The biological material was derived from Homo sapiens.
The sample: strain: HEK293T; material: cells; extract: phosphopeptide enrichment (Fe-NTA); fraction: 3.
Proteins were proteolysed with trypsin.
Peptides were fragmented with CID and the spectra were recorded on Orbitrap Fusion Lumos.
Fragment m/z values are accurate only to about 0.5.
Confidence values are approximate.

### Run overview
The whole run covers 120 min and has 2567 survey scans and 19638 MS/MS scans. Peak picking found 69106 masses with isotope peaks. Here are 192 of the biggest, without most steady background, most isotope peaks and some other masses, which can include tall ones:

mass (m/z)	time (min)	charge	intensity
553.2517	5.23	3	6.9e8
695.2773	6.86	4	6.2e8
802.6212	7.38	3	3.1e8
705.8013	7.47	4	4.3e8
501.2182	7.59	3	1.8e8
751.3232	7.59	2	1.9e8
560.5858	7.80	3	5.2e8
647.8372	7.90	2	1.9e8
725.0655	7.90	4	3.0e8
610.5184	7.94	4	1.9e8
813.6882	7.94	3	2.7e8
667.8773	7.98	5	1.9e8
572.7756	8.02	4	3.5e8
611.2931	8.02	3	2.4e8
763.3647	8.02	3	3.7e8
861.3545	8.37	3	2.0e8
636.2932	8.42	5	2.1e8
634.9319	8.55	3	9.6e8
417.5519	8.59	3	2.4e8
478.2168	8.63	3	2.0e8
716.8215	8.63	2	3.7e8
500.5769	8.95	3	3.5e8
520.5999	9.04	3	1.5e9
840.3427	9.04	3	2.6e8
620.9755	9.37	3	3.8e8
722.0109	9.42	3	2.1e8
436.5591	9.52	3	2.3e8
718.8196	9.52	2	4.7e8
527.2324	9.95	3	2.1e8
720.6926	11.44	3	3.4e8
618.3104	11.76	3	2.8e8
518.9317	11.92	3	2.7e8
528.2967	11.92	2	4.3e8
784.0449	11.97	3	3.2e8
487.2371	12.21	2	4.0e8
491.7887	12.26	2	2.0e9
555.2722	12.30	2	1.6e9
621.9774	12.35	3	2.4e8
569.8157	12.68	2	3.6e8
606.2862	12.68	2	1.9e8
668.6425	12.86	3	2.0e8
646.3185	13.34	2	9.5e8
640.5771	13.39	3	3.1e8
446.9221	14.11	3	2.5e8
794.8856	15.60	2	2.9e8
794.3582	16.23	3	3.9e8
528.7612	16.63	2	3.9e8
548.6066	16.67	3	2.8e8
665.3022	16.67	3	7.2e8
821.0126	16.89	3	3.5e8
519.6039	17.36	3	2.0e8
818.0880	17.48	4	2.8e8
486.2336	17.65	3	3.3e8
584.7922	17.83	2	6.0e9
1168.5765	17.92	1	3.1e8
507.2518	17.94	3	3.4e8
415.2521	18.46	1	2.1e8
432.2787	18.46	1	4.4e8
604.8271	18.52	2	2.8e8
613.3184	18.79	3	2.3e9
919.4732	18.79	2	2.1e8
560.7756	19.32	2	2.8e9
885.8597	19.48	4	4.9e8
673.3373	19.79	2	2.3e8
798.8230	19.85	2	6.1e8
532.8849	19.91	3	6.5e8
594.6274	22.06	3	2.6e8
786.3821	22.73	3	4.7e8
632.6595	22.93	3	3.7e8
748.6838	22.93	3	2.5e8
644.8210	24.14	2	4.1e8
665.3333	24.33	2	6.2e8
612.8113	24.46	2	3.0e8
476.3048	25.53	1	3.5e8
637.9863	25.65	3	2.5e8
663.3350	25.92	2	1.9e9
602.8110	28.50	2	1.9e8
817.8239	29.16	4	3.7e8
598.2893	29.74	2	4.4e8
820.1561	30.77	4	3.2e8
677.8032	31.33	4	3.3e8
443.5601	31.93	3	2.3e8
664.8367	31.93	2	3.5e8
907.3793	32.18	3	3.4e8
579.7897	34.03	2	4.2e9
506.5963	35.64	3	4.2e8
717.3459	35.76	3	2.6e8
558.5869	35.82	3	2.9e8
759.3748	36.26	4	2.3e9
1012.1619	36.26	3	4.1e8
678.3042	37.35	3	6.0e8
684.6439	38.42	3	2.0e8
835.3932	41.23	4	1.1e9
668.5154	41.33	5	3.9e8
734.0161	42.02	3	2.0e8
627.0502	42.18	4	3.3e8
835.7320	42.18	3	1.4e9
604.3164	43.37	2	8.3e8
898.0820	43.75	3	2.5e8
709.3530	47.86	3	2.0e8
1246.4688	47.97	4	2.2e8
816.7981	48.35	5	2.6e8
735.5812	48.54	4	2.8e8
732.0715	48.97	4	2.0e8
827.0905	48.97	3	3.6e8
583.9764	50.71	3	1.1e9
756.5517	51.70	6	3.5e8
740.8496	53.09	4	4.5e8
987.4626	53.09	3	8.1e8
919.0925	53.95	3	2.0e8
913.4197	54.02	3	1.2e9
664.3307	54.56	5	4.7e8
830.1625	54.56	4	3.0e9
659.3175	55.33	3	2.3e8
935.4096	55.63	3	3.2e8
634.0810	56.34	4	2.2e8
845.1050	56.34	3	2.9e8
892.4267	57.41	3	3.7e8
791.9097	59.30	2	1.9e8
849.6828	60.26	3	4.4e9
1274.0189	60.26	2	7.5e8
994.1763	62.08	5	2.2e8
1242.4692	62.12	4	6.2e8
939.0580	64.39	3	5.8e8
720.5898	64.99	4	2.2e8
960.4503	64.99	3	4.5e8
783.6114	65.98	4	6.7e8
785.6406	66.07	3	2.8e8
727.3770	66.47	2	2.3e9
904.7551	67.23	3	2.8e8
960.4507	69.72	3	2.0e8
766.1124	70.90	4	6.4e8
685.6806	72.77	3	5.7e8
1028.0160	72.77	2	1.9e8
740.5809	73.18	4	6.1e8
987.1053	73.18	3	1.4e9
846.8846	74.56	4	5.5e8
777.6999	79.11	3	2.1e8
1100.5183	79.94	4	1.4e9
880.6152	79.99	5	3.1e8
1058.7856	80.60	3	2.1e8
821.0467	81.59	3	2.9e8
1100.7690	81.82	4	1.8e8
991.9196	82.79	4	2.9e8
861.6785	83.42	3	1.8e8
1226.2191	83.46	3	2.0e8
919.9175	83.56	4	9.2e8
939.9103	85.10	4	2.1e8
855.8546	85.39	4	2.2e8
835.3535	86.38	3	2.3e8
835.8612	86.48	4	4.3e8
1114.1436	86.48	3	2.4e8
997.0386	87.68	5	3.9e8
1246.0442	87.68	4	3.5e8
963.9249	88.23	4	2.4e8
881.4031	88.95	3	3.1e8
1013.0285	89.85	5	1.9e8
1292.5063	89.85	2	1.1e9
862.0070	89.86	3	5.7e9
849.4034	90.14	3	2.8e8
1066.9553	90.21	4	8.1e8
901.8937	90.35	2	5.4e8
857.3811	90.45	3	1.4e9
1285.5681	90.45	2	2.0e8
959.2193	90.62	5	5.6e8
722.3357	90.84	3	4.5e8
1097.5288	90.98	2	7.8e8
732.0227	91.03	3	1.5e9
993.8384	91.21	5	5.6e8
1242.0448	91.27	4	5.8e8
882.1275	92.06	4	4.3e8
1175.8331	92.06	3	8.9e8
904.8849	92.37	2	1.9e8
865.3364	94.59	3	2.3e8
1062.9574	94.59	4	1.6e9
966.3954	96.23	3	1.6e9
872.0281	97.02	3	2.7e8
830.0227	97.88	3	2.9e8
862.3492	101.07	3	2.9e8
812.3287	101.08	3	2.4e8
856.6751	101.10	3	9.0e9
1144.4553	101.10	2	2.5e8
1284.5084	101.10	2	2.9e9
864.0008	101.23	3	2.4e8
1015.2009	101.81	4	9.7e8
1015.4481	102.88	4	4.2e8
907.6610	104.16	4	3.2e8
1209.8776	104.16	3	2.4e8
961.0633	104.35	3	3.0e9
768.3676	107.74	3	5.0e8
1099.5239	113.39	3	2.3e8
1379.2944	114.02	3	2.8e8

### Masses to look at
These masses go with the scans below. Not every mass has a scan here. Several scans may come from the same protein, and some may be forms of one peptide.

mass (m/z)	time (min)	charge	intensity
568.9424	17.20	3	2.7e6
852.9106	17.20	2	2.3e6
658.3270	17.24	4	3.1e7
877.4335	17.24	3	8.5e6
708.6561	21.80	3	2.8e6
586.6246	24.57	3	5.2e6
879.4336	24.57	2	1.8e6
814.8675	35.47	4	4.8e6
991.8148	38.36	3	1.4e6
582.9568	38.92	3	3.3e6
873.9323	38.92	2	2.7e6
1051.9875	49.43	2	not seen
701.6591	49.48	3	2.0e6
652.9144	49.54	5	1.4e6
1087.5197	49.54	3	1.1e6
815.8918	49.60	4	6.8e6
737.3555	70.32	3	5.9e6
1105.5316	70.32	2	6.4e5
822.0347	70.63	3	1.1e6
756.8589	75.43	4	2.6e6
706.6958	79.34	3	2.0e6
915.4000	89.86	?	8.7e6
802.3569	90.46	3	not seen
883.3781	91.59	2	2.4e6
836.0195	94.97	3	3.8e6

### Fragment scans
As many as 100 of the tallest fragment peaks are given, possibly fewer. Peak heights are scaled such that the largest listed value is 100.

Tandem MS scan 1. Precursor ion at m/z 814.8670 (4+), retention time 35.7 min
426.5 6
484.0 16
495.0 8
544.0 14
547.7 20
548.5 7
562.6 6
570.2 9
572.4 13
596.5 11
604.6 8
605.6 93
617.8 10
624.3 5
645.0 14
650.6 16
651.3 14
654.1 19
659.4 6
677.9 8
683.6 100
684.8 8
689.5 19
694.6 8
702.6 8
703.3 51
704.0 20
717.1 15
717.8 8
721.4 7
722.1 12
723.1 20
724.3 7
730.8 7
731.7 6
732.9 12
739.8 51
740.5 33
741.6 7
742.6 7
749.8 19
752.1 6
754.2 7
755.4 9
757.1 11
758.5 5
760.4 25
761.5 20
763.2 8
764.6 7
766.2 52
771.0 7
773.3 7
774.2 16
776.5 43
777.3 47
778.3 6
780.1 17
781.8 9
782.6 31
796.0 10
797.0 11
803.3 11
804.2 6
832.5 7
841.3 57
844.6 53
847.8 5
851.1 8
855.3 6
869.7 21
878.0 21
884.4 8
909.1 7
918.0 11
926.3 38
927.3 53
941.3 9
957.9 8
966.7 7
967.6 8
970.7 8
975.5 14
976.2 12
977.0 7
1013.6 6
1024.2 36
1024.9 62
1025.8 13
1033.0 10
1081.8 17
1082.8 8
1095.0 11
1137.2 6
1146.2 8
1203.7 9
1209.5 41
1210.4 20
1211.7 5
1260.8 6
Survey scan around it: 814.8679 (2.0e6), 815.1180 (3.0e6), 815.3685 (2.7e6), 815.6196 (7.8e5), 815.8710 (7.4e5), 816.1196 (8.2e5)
Identified fragments:
m/z 572.4: y7^2
m/z 717.1: y10^2 +DSS
m/z 760.4: y11^2 +S
m/z 926.3: y14^2 +FQG
m/z 976.2: y15^2 +V
m/z 1024.9: y16^2 +P
m/z 683.6: y16^3
m/z 1146.2: y18^2 +QD
m/z 1203.7: y19^2 +D
m/z 624.3: b3 +[TMT6plex]-HQE
m/z 484.0: b6^2 +VQD
m/z 547.7: b7^2 +Q
m/z 1209.5: b8 +D
m/z 605.6: b8^2
m/z 654.1: b9^2 +P
m/z 703.3: b10^2 +V
m/z 841.3: b12^2 +FQ
m/z 869.7: b13^2 +G
m/z 1033.0: y17-H3PO4^2
m/z 777.3: b11^2 or y4-H2O
m/z 1210.4: b8 iso1
Best candidate: [TMT6plex]-HQEVQDQDPVFQGSDSSGYQS[Phospho]DHK[TMT6plex] (leaning) / [TMT6plex]-HQEVQDQDPVFQGSDSSGY[Phospho]QSDHK[TMT6plex] (doubtful) / [TMT6plex]-HQEVQDQDPVFQGSDSS[Phospho]GYQSDHK[TMT6plex] (doubtful)
The fragments leave the site open.

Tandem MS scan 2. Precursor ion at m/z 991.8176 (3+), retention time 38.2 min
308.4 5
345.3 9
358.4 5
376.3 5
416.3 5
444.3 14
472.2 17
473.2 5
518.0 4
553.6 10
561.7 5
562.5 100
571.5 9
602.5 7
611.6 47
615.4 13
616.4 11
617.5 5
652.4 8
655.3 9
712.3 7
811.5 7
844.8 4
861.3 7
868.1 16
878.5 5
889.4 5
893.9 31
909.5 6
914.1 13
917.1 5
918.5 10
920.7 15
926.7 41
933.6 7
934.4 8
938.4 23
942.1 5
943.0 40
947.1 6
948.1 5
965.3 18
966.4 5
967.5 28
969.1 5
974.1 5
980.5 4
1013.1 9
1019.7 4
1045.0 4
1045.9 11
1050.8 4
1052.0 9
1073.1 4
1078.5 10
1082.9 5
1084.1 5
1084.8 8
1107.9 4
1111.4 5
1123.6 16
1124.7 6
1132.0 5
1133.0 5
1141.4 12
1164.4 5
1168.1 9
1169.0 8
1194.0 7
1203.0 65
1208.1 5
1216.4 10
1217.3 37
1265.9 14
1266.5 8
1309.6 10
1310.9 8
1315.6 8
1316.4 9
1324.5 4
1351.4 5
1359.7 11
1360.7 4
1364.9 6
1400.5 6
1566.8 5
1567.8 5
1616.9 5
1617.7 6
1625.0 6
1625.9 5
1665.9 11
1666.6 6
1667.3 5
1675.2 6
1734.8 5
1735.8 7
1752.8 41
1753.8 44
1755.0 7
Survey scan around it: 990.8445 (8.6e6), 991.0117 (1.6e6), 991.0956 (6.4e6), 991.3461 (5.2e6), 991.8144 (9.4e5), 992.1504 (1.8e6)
Identified fragments:
m/z 472.2: y4
m/z 1164.4: y8
m/z 1735.8: y15
m/z 917.1: y16^2 +P
m/z 1217.3: y24^2
m/z 1265.9: y25^2 +P
m/z 345.3: b1 +[TMT6plex]-D
m/z 444.3: b2 +V
m/z 712.3: b6
m/z 1141.4: b11
m/z 571.5: b11^2
m/z 1309.6: b13 +PA
m/z 1752.8: b18
m/z 1364.9: b25^2
m/z 562.5: y9-H3PO4^2
m/z 947.1: y18-H3PO4^2
m/z 878.5: b8-H2O
m/z 965.3: b9-H2O
m/z 1203.0: b23-H3PO4^2
m/z 1351.4: b26-H3PO4^2
m/z 416.3: a2
m/z 611.6: y9^2 or y16^3
m/z 655.3: b5 or b13^2
m/z 868.1: b18-H2O^2 or y16-H3PO4^2
m/z 1168.1: b22^2 or y24-H3PO4^2
m/z 1315.6: y26^2 or b25-H3PO4^2
m/z 473.2: y4 iso1
m/z 966.4: b9-H2O iso1
m/z 1753.8: b18 iso1
Best candidate: [TMT6plex]-DVPGGGPSSSAPAGAEADGPK[TMT6plex]AS[Phospho]PEAR (tentative) / [TMT6plex]-DVPGGGPSSS[Phospho]APAGAEADGPK[TMT6plex]ASPEAR (tentative) / [TMT6plex]-DVPGGGPSS[Phospho]SAPAGAEADGPK[TMT6plex]ASPEAR (doubtful)
The fragments leave the site open.

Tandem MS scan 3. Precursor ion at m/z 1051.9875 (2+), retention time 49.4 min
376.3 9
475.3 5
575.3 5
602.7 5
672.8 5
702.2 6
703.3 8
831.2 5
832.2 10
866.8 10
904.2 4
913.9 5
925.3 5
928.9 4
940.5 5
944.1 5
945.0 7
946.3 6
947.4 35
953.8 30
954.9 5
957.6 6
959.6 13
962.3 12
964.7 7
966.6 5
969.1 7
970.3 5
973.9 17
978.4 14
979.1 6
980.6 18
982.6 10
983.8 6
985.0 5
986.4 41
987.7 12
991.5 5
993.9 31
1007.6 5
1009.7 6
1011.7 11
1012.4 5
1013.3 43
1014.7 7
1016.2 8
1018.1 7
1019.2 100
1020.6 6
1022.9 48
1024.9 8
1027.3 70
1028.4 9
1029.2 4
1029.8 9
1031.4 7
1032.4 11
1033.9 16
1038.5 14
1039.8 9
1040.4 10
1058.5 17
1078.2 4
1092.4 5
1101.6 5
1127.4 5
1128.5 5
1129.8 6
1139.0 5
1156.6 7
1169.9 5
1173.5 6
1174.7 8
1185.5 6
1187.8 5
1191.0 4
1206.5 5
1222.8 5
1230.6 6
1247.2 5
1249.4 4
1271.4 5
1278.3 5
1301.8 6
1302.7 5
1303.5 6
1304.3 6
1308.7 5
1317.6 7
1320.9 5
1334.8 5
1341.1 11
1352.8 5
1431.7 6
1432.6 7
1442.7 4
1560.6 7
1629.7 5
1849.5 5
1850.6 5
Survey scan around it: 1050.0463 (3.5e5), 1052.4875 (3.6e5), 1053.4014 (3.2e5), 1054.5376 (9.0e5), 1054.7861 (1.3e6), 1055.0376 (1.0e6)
Identified fragments:
m/z 376.3: y1 +K[TMT6plex]
m/z 475.3: b2 +[TMT6plex]-MN
m/z 703.3: b4 +VE
m/z 832.2: b5 +E
m/z 947.4: b6 +D
m/z 1174.7: b8 +VQ
m/z 1303.5: b9 +E
m/z 1432.6: b10 +E
m/z 1560.6: b11 +Q
m/z 702.2: y4-H3PO4
m/z 959.6: y6-H3PO4
m/z 1040.4: y6-NH3
m/z 1058.5: y7-H3PO4
m/z 1173.5: y8-H3PO4
m/z 1431.7: y10-H3PO4
m/z 1629.7: b12-H3PO4
Best candidate: [TMT6plex]-MNVEEDVQEEQS[Phospho]K[TMT6plex] (fairly confident)

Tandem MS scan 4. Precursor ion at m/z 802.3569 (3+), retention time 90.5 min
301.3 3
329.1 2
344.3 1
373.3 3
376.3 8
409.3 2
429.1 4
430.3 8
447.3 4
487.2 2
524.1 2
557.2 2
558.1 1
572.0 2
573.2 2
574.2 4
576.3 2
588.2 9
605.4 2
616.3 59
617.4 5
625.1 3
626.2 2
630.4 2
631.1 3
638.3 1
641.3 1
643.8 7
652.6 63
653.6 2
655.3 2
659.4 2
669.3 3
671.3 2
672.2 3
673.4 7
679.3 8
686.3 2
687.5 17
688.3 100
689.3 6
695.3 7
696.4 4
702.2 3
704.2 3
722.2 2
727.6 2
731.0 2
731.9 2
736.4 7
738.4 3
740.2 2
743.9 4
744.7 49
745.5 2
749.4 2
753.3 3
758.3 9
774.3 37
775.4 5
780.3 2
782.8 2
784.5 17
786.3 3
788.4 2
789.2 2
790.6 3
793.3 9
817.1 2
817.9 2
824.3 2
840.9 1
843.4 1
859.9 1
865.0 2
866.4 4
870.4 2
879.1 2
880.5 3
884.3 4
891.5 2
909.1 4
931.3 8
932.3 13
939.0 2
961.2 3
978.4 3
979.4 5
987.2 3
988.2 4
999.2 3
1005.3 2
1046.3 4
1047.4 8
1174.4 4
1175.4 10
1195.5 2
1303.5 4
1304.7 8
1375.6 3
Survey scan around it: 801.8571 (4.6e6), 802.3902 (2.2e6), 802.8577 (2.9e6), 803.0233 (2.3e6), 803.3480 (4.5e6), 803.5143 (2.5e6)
Identified fragments: no assignments
Best candidate: unknown

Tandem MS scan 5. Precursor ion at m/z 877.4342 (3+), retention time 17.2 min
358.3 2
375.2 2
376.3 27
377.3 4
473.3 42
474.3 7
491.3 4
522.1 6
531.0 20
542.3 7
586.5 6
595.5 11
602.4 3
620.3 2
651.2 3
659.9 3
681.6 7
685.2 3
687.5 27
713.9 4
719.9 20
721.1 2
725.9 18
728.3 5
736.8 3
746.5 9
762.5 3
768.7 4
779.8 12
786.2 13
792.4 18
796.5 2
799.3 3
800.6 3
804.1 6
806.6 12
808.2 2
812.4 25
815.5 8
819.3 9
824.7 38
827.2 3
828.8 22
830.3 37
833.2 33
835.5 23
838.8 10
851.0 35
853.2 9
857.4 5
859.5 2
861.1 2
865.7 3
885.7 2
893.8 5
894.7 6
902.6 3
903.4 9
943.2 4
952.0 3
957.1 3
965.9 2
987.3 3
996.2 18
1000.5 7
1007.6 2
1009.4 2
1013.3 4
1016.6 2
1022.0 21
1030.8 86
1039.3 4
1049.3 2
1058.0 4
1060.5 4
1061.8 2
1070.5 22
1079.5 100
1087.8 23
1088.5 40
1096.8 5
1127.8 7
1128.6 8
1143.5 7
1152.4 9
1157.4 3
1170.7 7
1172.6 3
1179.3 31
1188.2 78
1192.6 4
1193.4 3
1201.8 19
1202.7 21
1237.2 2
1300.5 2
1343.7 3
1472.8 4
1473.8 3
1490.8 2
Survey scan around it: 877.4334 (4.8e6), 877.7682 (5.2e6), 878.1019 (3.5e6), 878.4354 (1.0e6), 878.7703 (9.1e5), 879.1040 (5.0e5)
Identified fragments:
m/z 376.3: y1 +K[TMT6plex]
m/z 491.3: y2 +D
m/z 620.3: y3 +E
m/z 1060.5: y7
m/z 531.0: y7^2
m/z 595.5: y8^2 +E
m/z 659.9: y9^2 +E
m/z 838.8: y10^2 +K[TMT6plex]
m/z 903.4: y11^2 +E
m/z 996.2: y13^2 +GE
m/z 1079.5: y14^2 +S[Phospho]
m/z 473.3: b3 +[TMT6plex]-GAD
m/z 786.2: b10^2
m/z 1030.8: y14-H3PO4^2
m/z 1088.5: y15-H3PO4^2
m/z 542.3: b4-H3PO4
m/z 728.3: b6-H3PO4
m/z 857.4: b7-H3PO4
m/z 1343.7: b9-H3PO4
m/z 1472.8: b10-H3PO4
m/z 736.8: b10-H3PO4^2
m/z 957.1: b14-H3PO4^2
m/z 1022.0: b15-H3PO4^2
m/z 1070.5: b15^2 or y14-H2O^2
m/z 377.3: y1 iso1
m/z 1473.8: b10-H3PO4 iso1
Best candidate: [TMT6plex]-GADS[Phospho]GEEK[TMT6plex]EEGINREDK[TMT6plex] (fairly confident)

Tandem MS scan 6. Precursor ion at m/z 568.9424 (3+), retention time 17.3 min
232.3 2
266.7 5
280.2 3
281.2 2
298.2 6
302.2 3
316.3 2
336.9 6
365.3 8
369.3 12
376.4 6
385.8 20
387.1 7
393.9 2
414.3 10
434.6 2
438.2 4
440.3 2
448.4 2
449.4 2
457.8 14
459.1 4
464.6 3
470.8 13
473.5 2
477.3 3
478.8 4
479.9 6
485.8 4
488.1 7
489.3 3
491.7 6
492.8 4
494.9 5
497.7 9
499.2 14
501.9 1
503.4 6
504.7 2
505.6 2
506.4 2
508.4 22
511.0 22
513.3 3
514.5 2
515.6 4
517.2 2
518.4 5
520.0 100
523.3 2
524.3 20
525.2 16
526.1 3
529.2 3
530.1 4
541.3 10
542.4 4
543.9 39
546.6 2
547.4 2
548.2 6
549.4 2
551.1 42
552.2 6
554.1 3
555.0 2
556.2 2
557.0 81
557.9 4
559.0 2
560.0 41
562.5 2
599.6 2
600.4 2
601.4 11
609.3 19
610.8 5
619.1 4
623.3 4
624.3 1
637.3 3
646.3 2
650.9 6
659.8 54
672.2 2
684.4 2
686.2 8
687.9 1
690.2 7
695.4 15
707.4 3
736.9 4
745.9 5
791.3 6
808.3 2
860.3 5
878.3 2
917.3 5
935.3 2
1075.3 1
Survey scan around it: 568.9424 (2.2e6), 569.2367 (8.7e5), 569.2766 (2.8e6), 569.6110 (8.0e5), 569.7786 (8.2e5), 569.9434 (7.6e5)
Identified fragments:
m/z 376.4: y1 +K[TMT6plex]
m/z 385.8: y4^2 +S[Phospho]AR
m/z 414.3: y5^2 +G
m/z 457.8: y6^2 +S
m/z 508.4: y7^2 +T
m/z 543.9: y8^2 +A
m/z 609.3: y9^2 +M
m/z 659.8: y10^2 +T
m/z 695.4: y11^2 +A
m/z 745.9: y12^2 +T
m/z 497.7: y12^3
m/z 316.3: b3 +[Acetyl]-ATT
m/z 488.1: b5 +AT
m/z 690.2: b7 +MA
m/z 791.3: b8 +T
m/z 365.3: y5-H3PO4^2
m/z 369.3: b4-H2O
m/z 601.4: b6-H2O
Best candidate: [Acetyl]-ATTATMATSGS[Phospho]ARK[TMT6plex] (confident)

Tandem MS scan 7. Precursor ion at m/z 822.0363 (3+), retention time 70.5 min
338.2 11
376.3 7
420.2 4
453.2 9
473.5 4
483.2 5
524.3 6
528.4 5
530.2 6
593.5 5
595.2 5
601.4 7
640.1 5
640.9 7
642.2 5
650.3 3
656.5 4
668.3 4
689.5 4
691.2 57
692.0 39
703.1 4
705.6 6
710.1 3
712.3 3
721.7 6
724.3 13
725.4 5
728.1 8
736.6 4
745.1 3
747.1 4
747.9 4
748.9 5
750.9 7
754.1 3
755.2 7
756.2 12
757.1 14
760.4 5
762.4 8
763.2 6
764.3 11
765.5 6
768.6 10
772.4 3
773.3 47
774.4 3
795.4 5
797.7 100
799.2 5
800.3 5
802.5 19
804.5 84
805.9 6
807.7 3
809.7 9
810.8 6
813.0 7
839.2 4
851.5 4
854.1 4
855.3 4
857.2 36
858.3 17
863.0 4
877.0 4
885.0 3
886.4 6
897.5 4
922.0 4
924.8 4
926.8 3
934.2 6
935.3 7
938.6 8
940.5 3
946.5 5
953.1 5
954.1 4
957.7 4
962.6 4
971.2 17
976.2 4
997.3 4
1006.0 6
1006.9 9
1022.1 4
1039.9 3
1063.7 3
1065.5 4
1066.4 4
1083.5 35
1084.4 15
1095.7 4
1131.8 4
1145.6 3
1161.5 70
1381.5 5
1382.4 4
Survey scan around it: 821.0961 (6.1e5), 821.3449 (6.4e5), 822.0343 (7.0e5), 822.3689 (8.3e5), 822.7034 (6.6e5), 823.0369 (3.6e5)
Identified fragments:
m/z 338.2: y2 +YR
m/z 453.2: y3 +D
m/z 595.2: y5 +AA
m/z 724.3: y6 +E
m/z 855.3: y7 +M
m/z 1381.5: y11
m/z 691.2: y11^2
m/z 804.5: y13^2 +PE
m/z 483.2: b3 +[TMT6plex]-GPV
m/z 857.2: b7
m/z 1083.5: b9 +PE
m/z 971.2: b16^2
m/z 1006.9: b17^2 +A
m/z 1065.5: b9-H2O
m/z 886.4: b15-H3PO4^2
m/z 756.2: y12^2 or b13-H3PO4^2
m/z 725.4: y6 iso1
m/z 858.3: b7 iso1
m/z 1084.4: b9 iso1
m/z 1382.4: y11 iso1
Best candidate: [TMT6plex]-GPVSGTEPEPVYS[Phospho]MEAADYR (confident)

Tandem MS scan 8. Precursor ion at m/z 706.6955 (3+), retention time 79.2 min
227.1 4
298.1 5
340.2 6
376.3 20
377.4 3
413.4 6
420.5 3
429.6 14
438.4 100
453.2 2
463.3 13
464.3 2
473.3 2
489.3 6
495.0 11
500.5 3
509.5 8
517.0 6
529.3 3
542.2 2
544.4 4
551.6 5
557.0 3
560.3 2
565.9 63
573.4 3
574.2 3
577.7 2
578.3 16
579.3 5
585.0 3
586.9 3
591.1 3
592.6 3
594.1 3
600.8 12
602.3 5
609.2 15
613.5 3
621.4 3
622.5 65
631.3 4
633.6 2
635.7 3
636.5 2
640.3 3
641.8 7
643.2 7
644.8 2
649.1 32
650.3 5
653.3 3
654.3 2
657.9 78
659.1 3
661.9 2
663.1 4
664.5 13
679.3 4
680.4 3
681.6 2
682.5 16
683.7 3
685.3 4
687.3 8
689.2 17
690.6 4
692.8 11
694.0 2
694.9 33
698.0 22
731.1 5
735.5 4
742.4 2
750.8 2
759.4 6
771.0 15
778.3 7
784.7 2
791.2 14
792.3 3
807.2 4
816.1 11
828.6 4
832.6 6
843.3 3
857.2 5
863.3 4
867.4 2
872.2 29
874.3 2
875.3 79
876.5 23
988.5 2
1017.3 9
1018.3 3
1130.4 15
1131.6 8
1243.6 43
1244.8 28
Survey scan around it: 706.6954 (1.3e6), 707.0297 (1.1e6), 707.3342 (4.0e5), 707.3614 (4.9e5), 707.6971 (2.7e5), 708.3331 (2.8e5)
Identified fragments:
m/z 376.3: y1 +K[TMT6plex]
m/z 463.3: y2 +S
m/z 578.3: y3 +D
m/z 649.1: y4 +A
m/z 778.3: y5 +E
m/z 875.3: y6 +P
m/z 438.4: y6^2
m/z 988.5: y7 +L
m/z 495.0: y7^2
m/z 664.5: y10^2 +PEL
m/z 791.2: b5
m/z 1017.3: b7 +PE
m/z 509.5: b7^2
m/z 1130.4: b8 +L
m/z 565.9: b8^2
m/z 1243.6: b9 +L
m/z 622.5: b9^2
m/z 771.0: b12^2 +PEA
m/z 872.2: b14^2 +DS
m/z 377.4: y1 iso1
m/z 464.3: y2 iso1
m/z 579.3: y3 iso1
m/z 650.3: y4 iso1
m/z 792.3: b5 iso1
m/z 876.5: y6 iso1
m/z 1018.3: b7 iso1
m/z 1131.6: b8 iso1
Best candidate: [TMT6plex]-PAS[Phospho]PEPELLPEADSK[TMT6plex] (confident)

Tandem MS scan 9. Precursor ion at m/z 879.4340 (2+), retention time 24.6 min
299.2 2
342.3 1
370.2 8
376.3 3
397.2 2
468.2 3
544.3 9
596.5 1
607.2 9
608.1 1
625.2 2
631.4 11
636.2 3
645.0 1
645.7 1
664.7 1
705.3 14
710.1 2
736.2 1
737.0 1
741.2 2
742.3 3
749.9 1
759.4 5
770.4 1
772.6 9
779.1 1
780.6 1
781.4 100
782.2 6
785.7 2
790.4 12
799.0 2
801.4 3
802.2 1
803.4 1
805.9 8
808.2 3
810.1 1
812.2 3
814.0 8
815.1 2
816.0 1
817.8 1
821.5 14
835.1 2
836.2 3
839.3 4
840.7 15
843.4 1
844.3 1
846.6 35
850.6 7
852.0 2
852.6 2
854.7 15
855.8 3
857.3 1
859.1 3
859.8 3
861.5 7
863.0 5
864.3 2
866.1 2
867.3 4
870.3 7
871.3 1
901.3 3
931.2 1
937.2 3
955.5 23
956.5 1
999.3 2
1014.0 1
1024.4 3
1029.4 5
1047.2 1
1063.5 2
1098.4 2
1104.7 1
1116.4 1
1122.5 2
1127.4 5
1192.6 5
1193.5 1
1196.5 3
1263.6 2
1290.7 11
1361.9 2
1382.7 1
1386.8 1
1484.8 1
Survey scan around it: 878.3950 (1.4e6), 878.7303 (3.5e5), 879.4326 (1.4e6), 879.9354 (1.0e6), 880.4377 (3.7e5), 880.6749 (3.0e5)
Identified fragments:
m/z 376.3: y1 +K[TMT6plex]
m/z 544.3: y3 +PA
m/z 631.4: y4 +S
m/z 759.4: y5 +Q
m/z 955.5: y7 +PV
m/z 1290.7: y10 +PAS[Phospho]
m/z 397.2: b1 +[TMT6plex]-S[Phospho]
m/z 468.2: b2 +A
m/z 636.2: b4 +PA
m/z 999.3: b7 +S[Phospho]PV
m/z 1127.4: b8 +Q
m/z 742.3: y5-NH3
m/z 1192.6: y10-H3PO4
m/z 1263.6: y11-H3PO4
m/z 370.2: b2-H3PO4
m/z 705.3: b5-H3PO4
m/z 901.3: b7-H3PO4
m/z 1029.4: b8-H3PO4
m/z 1196.5: b9-H2O
m/z 956.5: y7 iso1
m/z 1193.5: y10-H3PO4 iso1
Best candidate: [TMT6plex]-S[Phospho]APAS[Phospho]PVQSPAK[TMT6plex] (confident)

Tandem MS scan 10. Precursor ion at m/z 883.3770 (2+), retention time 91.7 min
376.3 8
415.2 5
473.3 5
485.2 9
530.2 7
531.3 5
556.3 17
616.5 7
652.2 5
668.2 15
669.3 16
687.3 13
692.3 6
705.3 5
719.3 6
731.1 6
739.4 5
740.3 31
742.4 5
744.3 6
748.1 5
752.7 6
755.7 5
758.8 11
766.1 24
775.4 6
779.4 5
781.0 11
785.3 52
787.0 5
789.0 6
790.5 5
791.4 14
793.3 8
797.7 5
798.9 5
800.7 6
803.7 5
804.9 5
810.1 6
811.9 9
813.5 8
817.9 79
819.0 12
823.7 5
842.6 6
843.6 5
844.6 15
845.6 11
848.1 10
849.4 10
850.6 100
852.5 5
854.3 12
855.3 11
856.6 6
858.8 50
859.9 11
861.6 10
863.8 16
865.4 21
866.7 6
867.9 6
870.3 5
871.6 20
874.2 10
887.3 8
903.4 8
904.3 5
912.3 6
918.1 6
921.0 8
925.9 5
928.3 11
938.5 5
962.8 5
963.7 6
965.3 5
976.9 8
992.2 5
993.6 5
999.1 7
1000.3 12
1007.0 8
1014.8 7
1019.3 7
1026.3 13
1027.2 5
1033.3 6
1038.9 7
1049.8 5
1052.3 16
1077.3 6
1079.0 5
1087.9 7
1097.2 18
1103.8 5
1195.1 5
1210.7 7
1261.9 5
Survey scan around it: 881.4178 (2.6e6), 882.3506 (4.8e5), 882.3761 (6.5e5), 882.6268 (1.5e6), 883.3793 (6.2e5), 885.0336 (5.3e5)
Identified fragments:
m/z 766.1: y5
m/z 1026.3: y7 +FL
m/z 791.4: y14^2
m/z 485.2: b6
m/z 556.3: b7 +A
m/z 669.3: b8 +L
m/z 740.3: b9 +A
m/z 887.3: b10 +F
m/z 1000.3: b11 +L
m/z 668.2: y5-H3PO4
m/z 748.1: y5-H2O
m/z 928.3: y7-H3PO4
m/z 817.9: y15-H2O^2
m/z 874.2: prec-H2O^2
m/z 1027.2: y7 iso1
Best candidate: [Acetyl]-AAGTAAALAFLS[Phospho]QES[Phospho]R (fairly confident)

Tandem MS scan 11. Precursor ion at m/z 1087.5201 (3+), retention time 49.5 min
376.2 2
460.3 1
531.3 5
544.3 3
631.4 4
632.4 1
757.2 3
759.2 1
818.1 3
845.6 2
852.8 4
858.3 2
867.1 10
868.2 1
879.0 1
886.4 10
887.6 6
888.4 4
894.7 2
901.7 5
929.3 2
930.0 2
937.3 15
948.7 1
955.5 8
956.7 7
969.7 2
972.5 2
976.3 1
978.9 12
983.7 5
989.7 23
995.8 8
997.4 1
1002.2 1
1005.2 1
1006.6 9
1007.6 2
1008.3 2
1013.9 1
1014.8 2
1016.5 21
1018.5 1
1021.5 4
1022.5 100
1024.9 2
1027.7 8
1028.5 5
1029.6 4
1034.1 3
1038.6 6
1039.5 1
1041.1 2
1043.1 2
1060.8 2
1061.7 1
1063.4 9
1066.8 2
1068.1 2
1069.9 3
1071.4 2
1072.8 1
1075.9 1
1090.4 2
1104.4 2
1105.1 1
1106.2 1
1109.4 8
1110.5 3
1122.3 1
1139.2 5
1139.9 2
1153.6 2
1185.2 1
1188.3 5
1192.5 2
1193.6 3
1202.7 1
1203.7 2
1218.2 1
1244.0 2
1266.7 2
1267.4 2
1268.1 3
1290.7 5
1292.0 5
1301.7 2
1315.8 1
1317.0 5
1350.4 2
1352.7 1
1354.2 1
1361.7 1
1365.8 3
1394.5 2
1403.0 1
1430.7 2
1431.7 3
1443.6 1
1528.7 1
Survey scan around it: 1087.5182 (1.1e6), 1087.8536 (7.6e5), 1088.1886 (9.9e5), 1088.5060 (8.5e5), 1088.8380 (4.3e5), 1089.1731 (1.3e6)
Relative to scan 9, this peptide measures about 1502.69 Da heavier. Recurring here: scan 9's y3, y4, y7 and y10.
Identified fragments:
m/z 544.3: y3 +PAK[TMT6plex]
m/z 631.4: y4 +S
m/z 955.5: y7 +PVQ
m/z 1193.6: y9 +AS[Phospho]
m/z 1290.7: y10 +P
m/z 1027.7: y15^2
m/z 1188.3: y18^2 +PGS[Phospho]
m/z 1365.8: y21^2 +PEE
m/z 531.3: b3 +[TMT6plex]-ETA
m/z 757.2: b5 +PE
m/z 886.4: b6 +E
m/z 867.1: b12^2
m/z 1069.9: b16^2
m/z 1430.7: y12-H3PO4
m/z 894.7: y13-H3PO4^2
m/z 930.0: y14-H3PO4^2
m/z 1139.2: y18-H3PO4^2
m/z 1268.1: y20-H3PO4^2
m/z 1022.5: b8-H2O
m/z 1109.4: b9-H3PO4
m/z 818.1: b12-H3PO4^2
m/z 937.3: b14-H3PO4^2
m/z 1266.7: b20-H3PO4^2
m/z 978.9: y14^2 or y15-H3PO4^2
m/z 632.4: y4 iso1
m/z 1110.5: b9-H3PO4 iso1
Best candidate: [TMT6plex]-ETAPEEPGS[Phospho]PAK[TMT6plex]S[Phospho]APAS[Phospho]PVQSPAK[TMT6plex] (fairly confident)

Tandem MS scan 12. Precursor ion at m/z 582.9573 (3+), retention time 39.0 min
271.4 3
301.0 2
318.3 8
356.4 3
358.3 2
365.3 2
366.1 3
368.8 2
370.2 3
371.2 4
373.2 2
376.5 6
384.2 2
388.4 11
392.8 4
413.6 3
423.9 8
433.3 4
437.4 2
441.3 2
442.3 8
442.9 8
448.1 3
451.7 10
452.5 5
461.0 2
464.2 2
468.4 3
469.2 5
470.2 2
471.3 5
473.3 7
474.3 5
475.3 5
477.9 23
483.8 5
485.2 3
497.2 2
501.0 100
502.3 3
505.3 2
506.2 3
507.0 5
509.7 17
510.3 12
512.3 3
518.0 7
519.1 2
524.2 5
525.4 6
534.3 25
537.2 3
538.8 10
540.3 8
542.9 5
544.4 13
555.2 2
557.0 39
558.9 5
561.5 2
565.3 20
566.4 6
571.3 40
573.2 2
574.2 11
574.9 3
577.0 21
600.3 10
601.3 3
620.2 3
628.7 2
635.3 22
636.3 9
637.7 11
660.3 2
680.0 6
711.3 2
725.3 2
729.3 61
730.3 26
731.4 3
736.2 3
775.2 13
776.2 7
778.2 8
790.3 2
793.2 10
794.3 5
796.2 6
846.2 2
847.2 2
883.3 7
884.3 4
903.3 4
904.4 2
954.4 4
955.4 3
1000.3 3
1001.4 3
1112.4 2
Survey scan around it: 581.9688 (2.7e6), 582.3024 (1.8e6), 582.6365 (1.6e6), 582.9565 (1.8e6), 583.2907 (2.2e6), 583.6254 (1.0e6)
Identified fragments:
m/z 371.2: y3 +PVR
m/z 635.3: y5 +PS[Phospho]
m/z 736.2: y6 +T
m/z 793.2: y7 +G
m/z 509.7: y10^2 +PGA
m/z 574.2: y11^2 +E
m/z 358.3: b1 +[TMT6plex]-Q
m/z 471.3: b2 +L
m/z 600.3: b3 +E
m/z 729.3: b4 +E
m/z 883.3: b6 +PG
m/z 442.3: b6^2
m/z 954.4: b7 +A
m/z 477.9: b7^2
m/z 557.0: b9^2 +GT
m/z 537.2: y5-H3PO4
m/z 501.0: y10-H2O^2
m/z 565.3: y11-H2O^2
m/z 577.0: prec-H2O^3
m/z 601.3: b3 iso1
m/z 636.3: y5 iso1
m/z 730.3: b4 iso1
m/z 794.3: y7 iso1
m/z 884.3: b6 iso1
m/z 955.4: b7 iso1
Best candidate: [TMT6plex]-QLEEPGAGTPS[Phospho]PVR (fairly confident)

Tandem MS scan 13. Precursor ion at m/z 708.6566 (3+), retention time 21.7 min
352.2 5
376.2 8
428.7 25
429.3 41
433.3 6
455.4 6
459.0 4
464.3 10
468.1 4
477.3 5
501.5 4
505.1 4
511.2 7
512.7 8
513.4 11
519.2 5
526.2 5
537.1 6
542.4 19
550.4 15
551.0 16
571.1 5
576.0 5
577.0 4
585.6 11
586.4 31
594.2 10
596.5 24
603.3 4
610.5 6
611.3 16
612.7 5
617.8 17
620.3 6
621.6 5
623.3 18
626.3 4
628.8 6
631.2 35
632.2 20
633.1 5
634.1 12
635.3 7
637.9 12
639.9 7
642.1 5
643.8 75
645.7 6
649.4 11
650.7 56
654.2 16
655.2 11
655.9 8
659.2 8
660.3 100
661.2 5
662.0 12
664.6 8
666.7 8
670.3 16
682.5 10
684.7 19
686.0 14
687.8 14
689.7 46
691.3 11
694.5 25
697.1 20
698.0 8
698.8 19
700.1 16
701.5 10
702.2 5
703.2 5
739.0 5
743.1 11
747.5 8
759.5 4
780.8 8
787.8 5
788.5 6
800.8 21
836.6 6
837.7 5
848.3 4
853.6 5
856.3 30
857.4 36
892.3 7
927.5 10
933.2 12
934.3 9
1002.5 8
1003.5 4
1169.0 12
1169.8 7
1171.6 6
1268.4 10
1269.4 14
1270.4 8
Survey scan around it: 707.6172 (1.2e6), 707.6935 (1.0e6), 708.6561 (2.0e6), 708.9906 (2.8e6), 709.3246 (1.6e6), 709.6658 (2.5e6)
Identified fragments:
m/z 433.3: y3 +EER
m/z 631.2: y5 +PT
m/z 759.5: y6 +Q
m/z 856.3: y7 +P
m/z 927.5: y8 +A
m/z 464.3: y8^2
m/z 596.5: y10^2 +S[Phospho]P
m/z 694.5: y12^2 +PV
m/z 743.1: y13^2 +P
m/z 1268.4: b9
m/z 542.4: b3-H3PO4
m/z 623.3: b3-NH3
m/z 1002.5: b7-H3PO4
m/z 550.4: b8-H3PO4^2
m/z 1003.5: b7-H3PO4 iso1
Best candidate: [TMT6plex]-TQT[Phospho]PPVS[Phospho]PAPQPTEER (fairly confident) / [TMT6plex]-T[Phospho]QTPPVS[Phospho]PAPQPTEER (doubtful)
The fragments leave the site open.

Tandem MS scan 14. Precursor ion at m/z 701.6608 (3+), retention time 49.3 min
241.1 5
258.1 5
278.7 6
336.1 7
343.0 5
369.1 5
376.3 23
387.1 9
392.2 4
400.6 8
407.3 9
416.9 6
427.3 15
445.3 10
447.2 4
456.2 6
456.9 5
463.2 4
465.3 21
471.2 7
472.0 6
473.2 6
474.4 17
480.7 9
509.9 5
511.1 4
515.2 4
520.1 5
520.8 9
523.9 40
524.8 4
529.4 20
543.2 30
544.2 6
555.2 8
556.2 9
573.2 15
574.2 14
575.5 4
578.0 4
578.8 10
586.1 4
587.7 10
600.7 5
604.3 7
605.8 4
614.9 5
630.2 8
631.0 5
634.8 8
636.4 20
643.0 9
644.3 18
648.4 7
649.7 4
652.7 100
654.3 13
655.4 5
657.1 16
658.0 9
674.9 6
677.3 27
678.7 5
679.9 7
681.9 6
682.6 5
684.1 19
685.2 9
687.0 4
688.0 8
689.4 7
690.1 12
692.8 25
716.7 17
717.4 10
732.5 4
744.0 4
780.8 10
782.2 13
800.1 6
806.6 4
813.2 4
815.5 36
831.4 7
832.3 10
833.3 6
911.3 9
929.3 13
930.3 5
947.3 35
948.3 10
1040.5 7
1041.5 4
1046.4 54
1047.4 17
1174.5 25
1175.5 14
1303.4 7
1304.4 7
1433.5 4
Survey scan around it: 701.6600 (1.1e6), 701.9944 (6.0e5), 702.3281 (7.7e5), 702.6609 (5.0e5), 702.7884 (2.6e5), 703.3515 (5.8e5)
Same neutral mass as scan 3, at another charge and at about the same time. Recurring here: that scan's b5, b6, b8 and y1.
Identified fragments:
m/z 376.3: y1 +K[TMT6plex]
m/z 543.2: y2 +S[Phospho]
m/z 336.1: y3^2 +Q
m/z 400.6: y4^2 +E
m/z 929.3: y5 +E
m/z 529.4: y6^2 +Q
m/z 636.4: y8^2 +DV
m/z 832.3: b5
m/z 947.3: b6 +D
m/z 474.4: b6^2
m/z 1046.4: b7 +V
m/z 523.9: b7^2
m/z 1174.5: b8 +Q
m/z 587.7: b8^2
m/z 652.7: b9^2 +E
m/z 780.8: b11^2 +EQ
m/z 445.3: y2-H3PO4
m/z 573.2: y3-H3PO4
m/z 654.3: y3-NH3
m/z 782.2: y4-H2O
m/z 831.4: y5-H3PO4
m/z 911.3: y5-H2O
m/z 556.2: b3-H2O
m/z 447.2: a2
m/z 465.3: y5^2 or b6-H2O^2
m/z 578.8: y7^2 or b8-H2O^2
m/z 544.2: y2 iso1
m/z 655.4: y3-NH3 iso1
m/z 833.3: b5 iso1
m/z 930.3: y5 iso1
m/z 948.3: b6 iso1
m/z 1047.4: b7 iso1
m/z 1175.5: b8 iso1
Best candidate: [TMT6plex]-MNVEEDVQEEQS[Phospho]K[TMT6plex] (confident)

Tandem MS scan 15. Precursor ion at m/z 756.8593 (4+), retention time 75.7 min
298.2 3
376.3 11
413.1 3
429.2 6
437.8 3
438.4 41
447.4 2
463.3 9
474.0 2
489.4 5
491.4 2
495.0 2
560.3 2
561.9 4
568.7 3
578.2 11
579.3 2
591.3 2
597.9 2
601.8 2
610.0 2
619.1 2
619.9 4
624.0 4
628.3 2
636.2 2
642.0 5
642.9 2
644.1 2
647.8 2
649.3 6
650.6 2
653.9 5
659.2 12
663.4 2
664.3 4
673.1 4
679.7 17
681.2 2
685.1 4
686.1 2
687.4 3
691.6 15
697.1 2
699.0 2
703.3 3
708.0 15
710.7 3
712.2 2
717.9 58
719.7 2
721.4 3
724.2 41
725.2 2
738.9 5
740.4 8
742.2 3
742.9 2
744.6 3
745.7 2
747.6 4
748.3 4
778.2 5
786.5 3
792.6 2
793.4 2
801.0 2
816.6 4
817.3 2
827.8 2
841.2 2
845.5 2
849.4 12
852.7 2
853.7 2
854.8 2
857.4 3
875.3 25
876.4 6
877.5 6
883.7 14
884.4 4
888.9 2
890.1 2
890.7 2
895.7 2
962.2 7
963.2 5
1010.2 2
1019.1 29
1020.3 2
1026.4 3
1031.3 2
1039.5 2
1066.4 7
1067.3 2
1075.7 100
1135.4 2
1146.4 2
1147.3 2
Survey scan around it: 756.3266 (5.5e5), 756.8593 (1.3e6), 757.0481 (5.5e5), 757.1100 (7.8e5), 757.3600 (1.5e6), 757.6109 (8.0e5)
Relative to scan 8, this peptide measures about 906.34 Da heavier. The peaks in common include that scan's y1, y2, y3, y4, y5, y6 and y6^2. Moved by the same mass, divided by the ion's charge: scan 8's b8^2 to 1019.1 (b15^2 here), b9^2 to 1075.7 (b16^2 here).
Identified fragments:
m/z 376.3: y1 +K[TMT6plex]
m/z 463.3: y2 +S
m/z 578.2: y3 +D
m/z 649.3: y4 +A
m/z 778.2: y5 +E
m/z 875.3: y6 +P
m/z 438.4: y6^2
m/z 849.4: b12^2
m/z 1019.1: b15^2 +PEL
m/z 1075.7: b16^2 +L
m/z 857.4: y6-H2O
m/z 687.4: b10-H3PO4^2
m/z 1026.4: b16-H3PO4^2
m/z 579.3: y3 iso1
Best candidate: [TMT6plex]-T[Phospho]PQPC[Carbamidomethyl]SRPAS[Phospho]PEPELLPEADSK[TMT6plex] (fairly confident) / [TMT6plex]-TPQPC[Carbamidomethyl]S[Phospho]RPAS[Phospho]PEPELLPEADSK[TMT6plex] (doubtful)
The fragments leave the site open.

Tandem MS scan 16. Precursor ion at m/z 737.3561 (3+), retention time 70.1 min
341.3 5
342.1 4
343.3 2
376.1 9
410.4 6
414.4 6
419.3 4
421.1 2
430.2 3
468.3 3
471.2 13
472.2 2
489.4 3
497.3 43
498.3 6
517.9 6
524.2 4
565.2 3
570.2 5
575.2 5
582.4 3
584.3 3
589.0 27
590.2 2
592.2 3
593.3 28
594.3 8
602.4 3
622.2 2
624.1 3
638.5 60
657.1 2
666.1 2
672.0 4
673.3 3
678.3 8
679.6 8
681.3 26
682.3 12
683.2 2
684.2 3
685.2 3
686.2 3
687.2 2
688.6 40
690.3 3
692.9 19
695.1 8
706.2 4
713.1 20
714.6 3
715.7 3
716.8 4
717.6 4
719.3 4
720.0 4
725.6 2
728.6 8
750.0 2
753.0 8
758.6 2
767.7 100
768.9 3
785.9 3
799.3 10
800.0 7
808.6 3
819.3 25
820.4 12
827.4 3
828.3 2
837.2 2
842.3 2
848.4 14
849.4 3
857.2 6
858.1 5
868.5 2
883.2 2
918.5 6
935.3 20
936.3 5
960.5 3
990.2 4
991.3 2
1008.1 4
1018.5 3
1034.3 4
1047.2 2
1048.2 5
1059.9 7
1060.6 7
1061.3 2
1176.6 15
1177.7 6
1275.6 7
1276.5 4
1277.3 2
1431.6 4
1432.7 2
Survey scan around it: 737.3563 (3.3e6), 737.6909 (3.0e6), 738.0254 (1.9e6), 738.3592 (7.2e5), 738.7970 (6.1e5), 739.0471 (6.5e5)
Identified fragments:
m/z 497.3: y4
m/z 584.3: y5 +S
m/z 681.3: y6 +P
m/z 848.4: y7 +S[Phospho]
m/z 935.3: y8 +S
m/z 468.3: y8^2
m/z 1034.3: y9 +V
m/z 582.4: y10^2 +E
m/z 753.0: y13^2 +PDE
m/z 430.2: b2 +[TMT6plex]-IS
m/z 593.3: b3 +Y
m/z 918.5: b6 +IPD
m/z 1176.6: b8 +EE
m/z 589.0: b8^2
m/z 1275.6: b9 +V
m/z 638.5: b9^2
m/z 376.1: y7-H3PO4^2
m/z 419.3: y8-H3PO4^2
m/z 1431.6: b11-H3PO4
m/z 678.3: a4
m/z 498.3: y4 iso1
m/z 594.3: b3 iso1
m/z 682.3: y6 iso1
m/z 849.4: y7 iso1
m/z 936.3: y8 iso1
m/z 1177.7: b8 iso1
m/z 1276.5: b9 iso1
m/z 1432.7: b11-H3PO4 iso1
Best candidate: [TMT6plex]-ISYIPDEEVSS[Phospho]PSPPQR (confident)

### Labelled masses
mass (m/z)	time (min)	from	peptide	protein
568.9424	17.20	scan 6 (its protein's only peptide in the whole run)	[Acetyl]-ATTATMATSGS[Phospho]ARK[TMT6plex]	EIF4A3 (rests on one peptide)
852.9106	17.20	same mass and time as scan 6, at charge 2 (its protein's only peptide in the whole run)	[Acetyl]-ATTATMATSGS[Phospho]ARK[TMT6plex]	EIF4A3 (rests on one peptide)
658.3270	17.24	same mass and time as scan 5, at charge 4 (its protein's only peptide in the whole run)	[TMT6plex]-GADS[Phospho]GEEK[TMT6plex]EEGINREDK[TMT6plex]	PBDC1 (rests on one peptide)
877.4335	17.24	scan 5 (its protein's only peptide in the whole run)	[TMT6plex]-GADS[Phospho]GEEK[TMT6plex]EEGINREDK[TMT6plex]	PBDC1 (rests on one peptide)
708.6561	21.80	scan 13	[TMT6plex]-TQT[Phospho]PPVS[Phospho]PAPQPTEER (site uncertain)	CTTN
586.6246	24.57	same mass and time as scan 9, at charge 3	[TMT6plex]-S[Phospho]APAS[Phospho]PVQSPAK[TMT6plex]	ADD2
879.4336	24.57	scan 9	[TMT6plex]-S[Phospho]APAS[Phospho]PVQSPAK[TMT6plex]	ADD2
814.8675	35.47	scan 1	[TMT6plex]-HQEVQDQDPVFQGSDSSGYQS[Phospho]DHK[TMT6plex] (site uncertain)	POLR1F
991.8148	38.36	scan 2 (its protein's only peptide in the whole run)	[TMT6plex]-DVPGGGPSSSAPAGAEADGPK[TMT6plex]AS[Phospho]PEAR (site uncertain)	MICALL1 (rests on one peptide)
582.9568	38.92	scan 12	[TMT6plex]-QLEEPGAGTPS[Phospho]PVR	NSUN5P2 (or a close relative)
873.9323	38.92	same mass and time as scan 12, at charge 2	[TMT6plex]-QLEEPGAGTPS[Phospho]PVR	NSUN5P2 (or a close relative)
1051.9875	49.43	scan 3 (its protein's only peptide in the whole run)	[TMT6plex]-MNVEEDVQEEQS[Phospho]K[TMT6plex]	NOP14 (rests on one peptide)
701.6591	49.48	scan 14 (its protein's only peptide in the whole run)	[TMT6plex]-MNVEEDVQEEQS[Phospho]K[TMT6plex]	NOP14 (rests on one peptide)
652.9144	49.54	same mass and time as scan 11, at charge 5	[TMT6plex]-ETAPEEPGS[Phospho]PAK[TMT6plex]S[Phospho]APAS[Phospho]PVQSPAK[TMT6plex]	ADD2
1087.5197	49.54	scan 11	[TMT6plex]-ETAPEEPGS[Phospho]PAK[TMT6plex]S[Phospho]APAS[Phospho]PVQSPAK[TMT6plex]	ADD2
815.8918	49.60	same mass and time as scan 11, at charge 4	[TMT6plex]-ETAPEEPGS[Phospho]PAK[TMT6plex]S[Phospho]APAS[Phospho]PVQSPAK[TMT6plex]	ADD2
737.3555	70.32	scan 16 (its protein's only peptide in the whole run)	[TMT6plex]-ISYIPDEEVSS[Phospho]PSPPQR	IGF2BP2 (rests on one peptide)
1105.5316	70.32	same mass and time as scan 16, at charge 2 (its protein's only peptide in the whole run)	[TMT6plex]-ISYIPDEEVSS[Phospho]PSPPQR	IGF2BP2 (rests on one peptide)
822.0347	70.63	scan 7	[TMT6plex]-GPVSGTEPEPVYS[Phospho]MEAADYR	CTTN
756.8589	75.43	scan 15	[TMT6plex]-T[Phospho]PQPC[Carbamidomethyl]SRPAS[Phospho]PEPELLPEADSK[TMT6plex] (site uncertain)	KIF1A
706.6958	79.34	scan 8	[TMT6plex]-PAS[Phospho]PEPELLPEADSK[TMT6plex]	KIF1A
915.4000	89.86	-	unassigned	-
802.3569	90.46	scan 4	unassigned	-
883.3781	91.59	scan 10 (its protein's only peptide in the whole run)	[Acetyl]-AAGTAAALAFLS[Phospho]QES[Phospho]R	NPM3 (rests on one peptide)
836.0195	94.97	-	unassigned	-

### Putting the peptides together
- Scans 7 and 13: 2 peptides of Src substrate cortactin (CTTN, Q14247). These scans cover residues 399-414 and 435-454 of its 550 residues.
- Scans 8 and 15: 2 peptides of Kinesin-like protein KIF1A (KIF1A, Q12756). These scans cover residues 1523-1544 of its 1690 residues.
- Scans 9 and 11: 2 peptides of Beta-adducin (ADD2, P35612). These scans cover residues 584-607 of its 726 residues.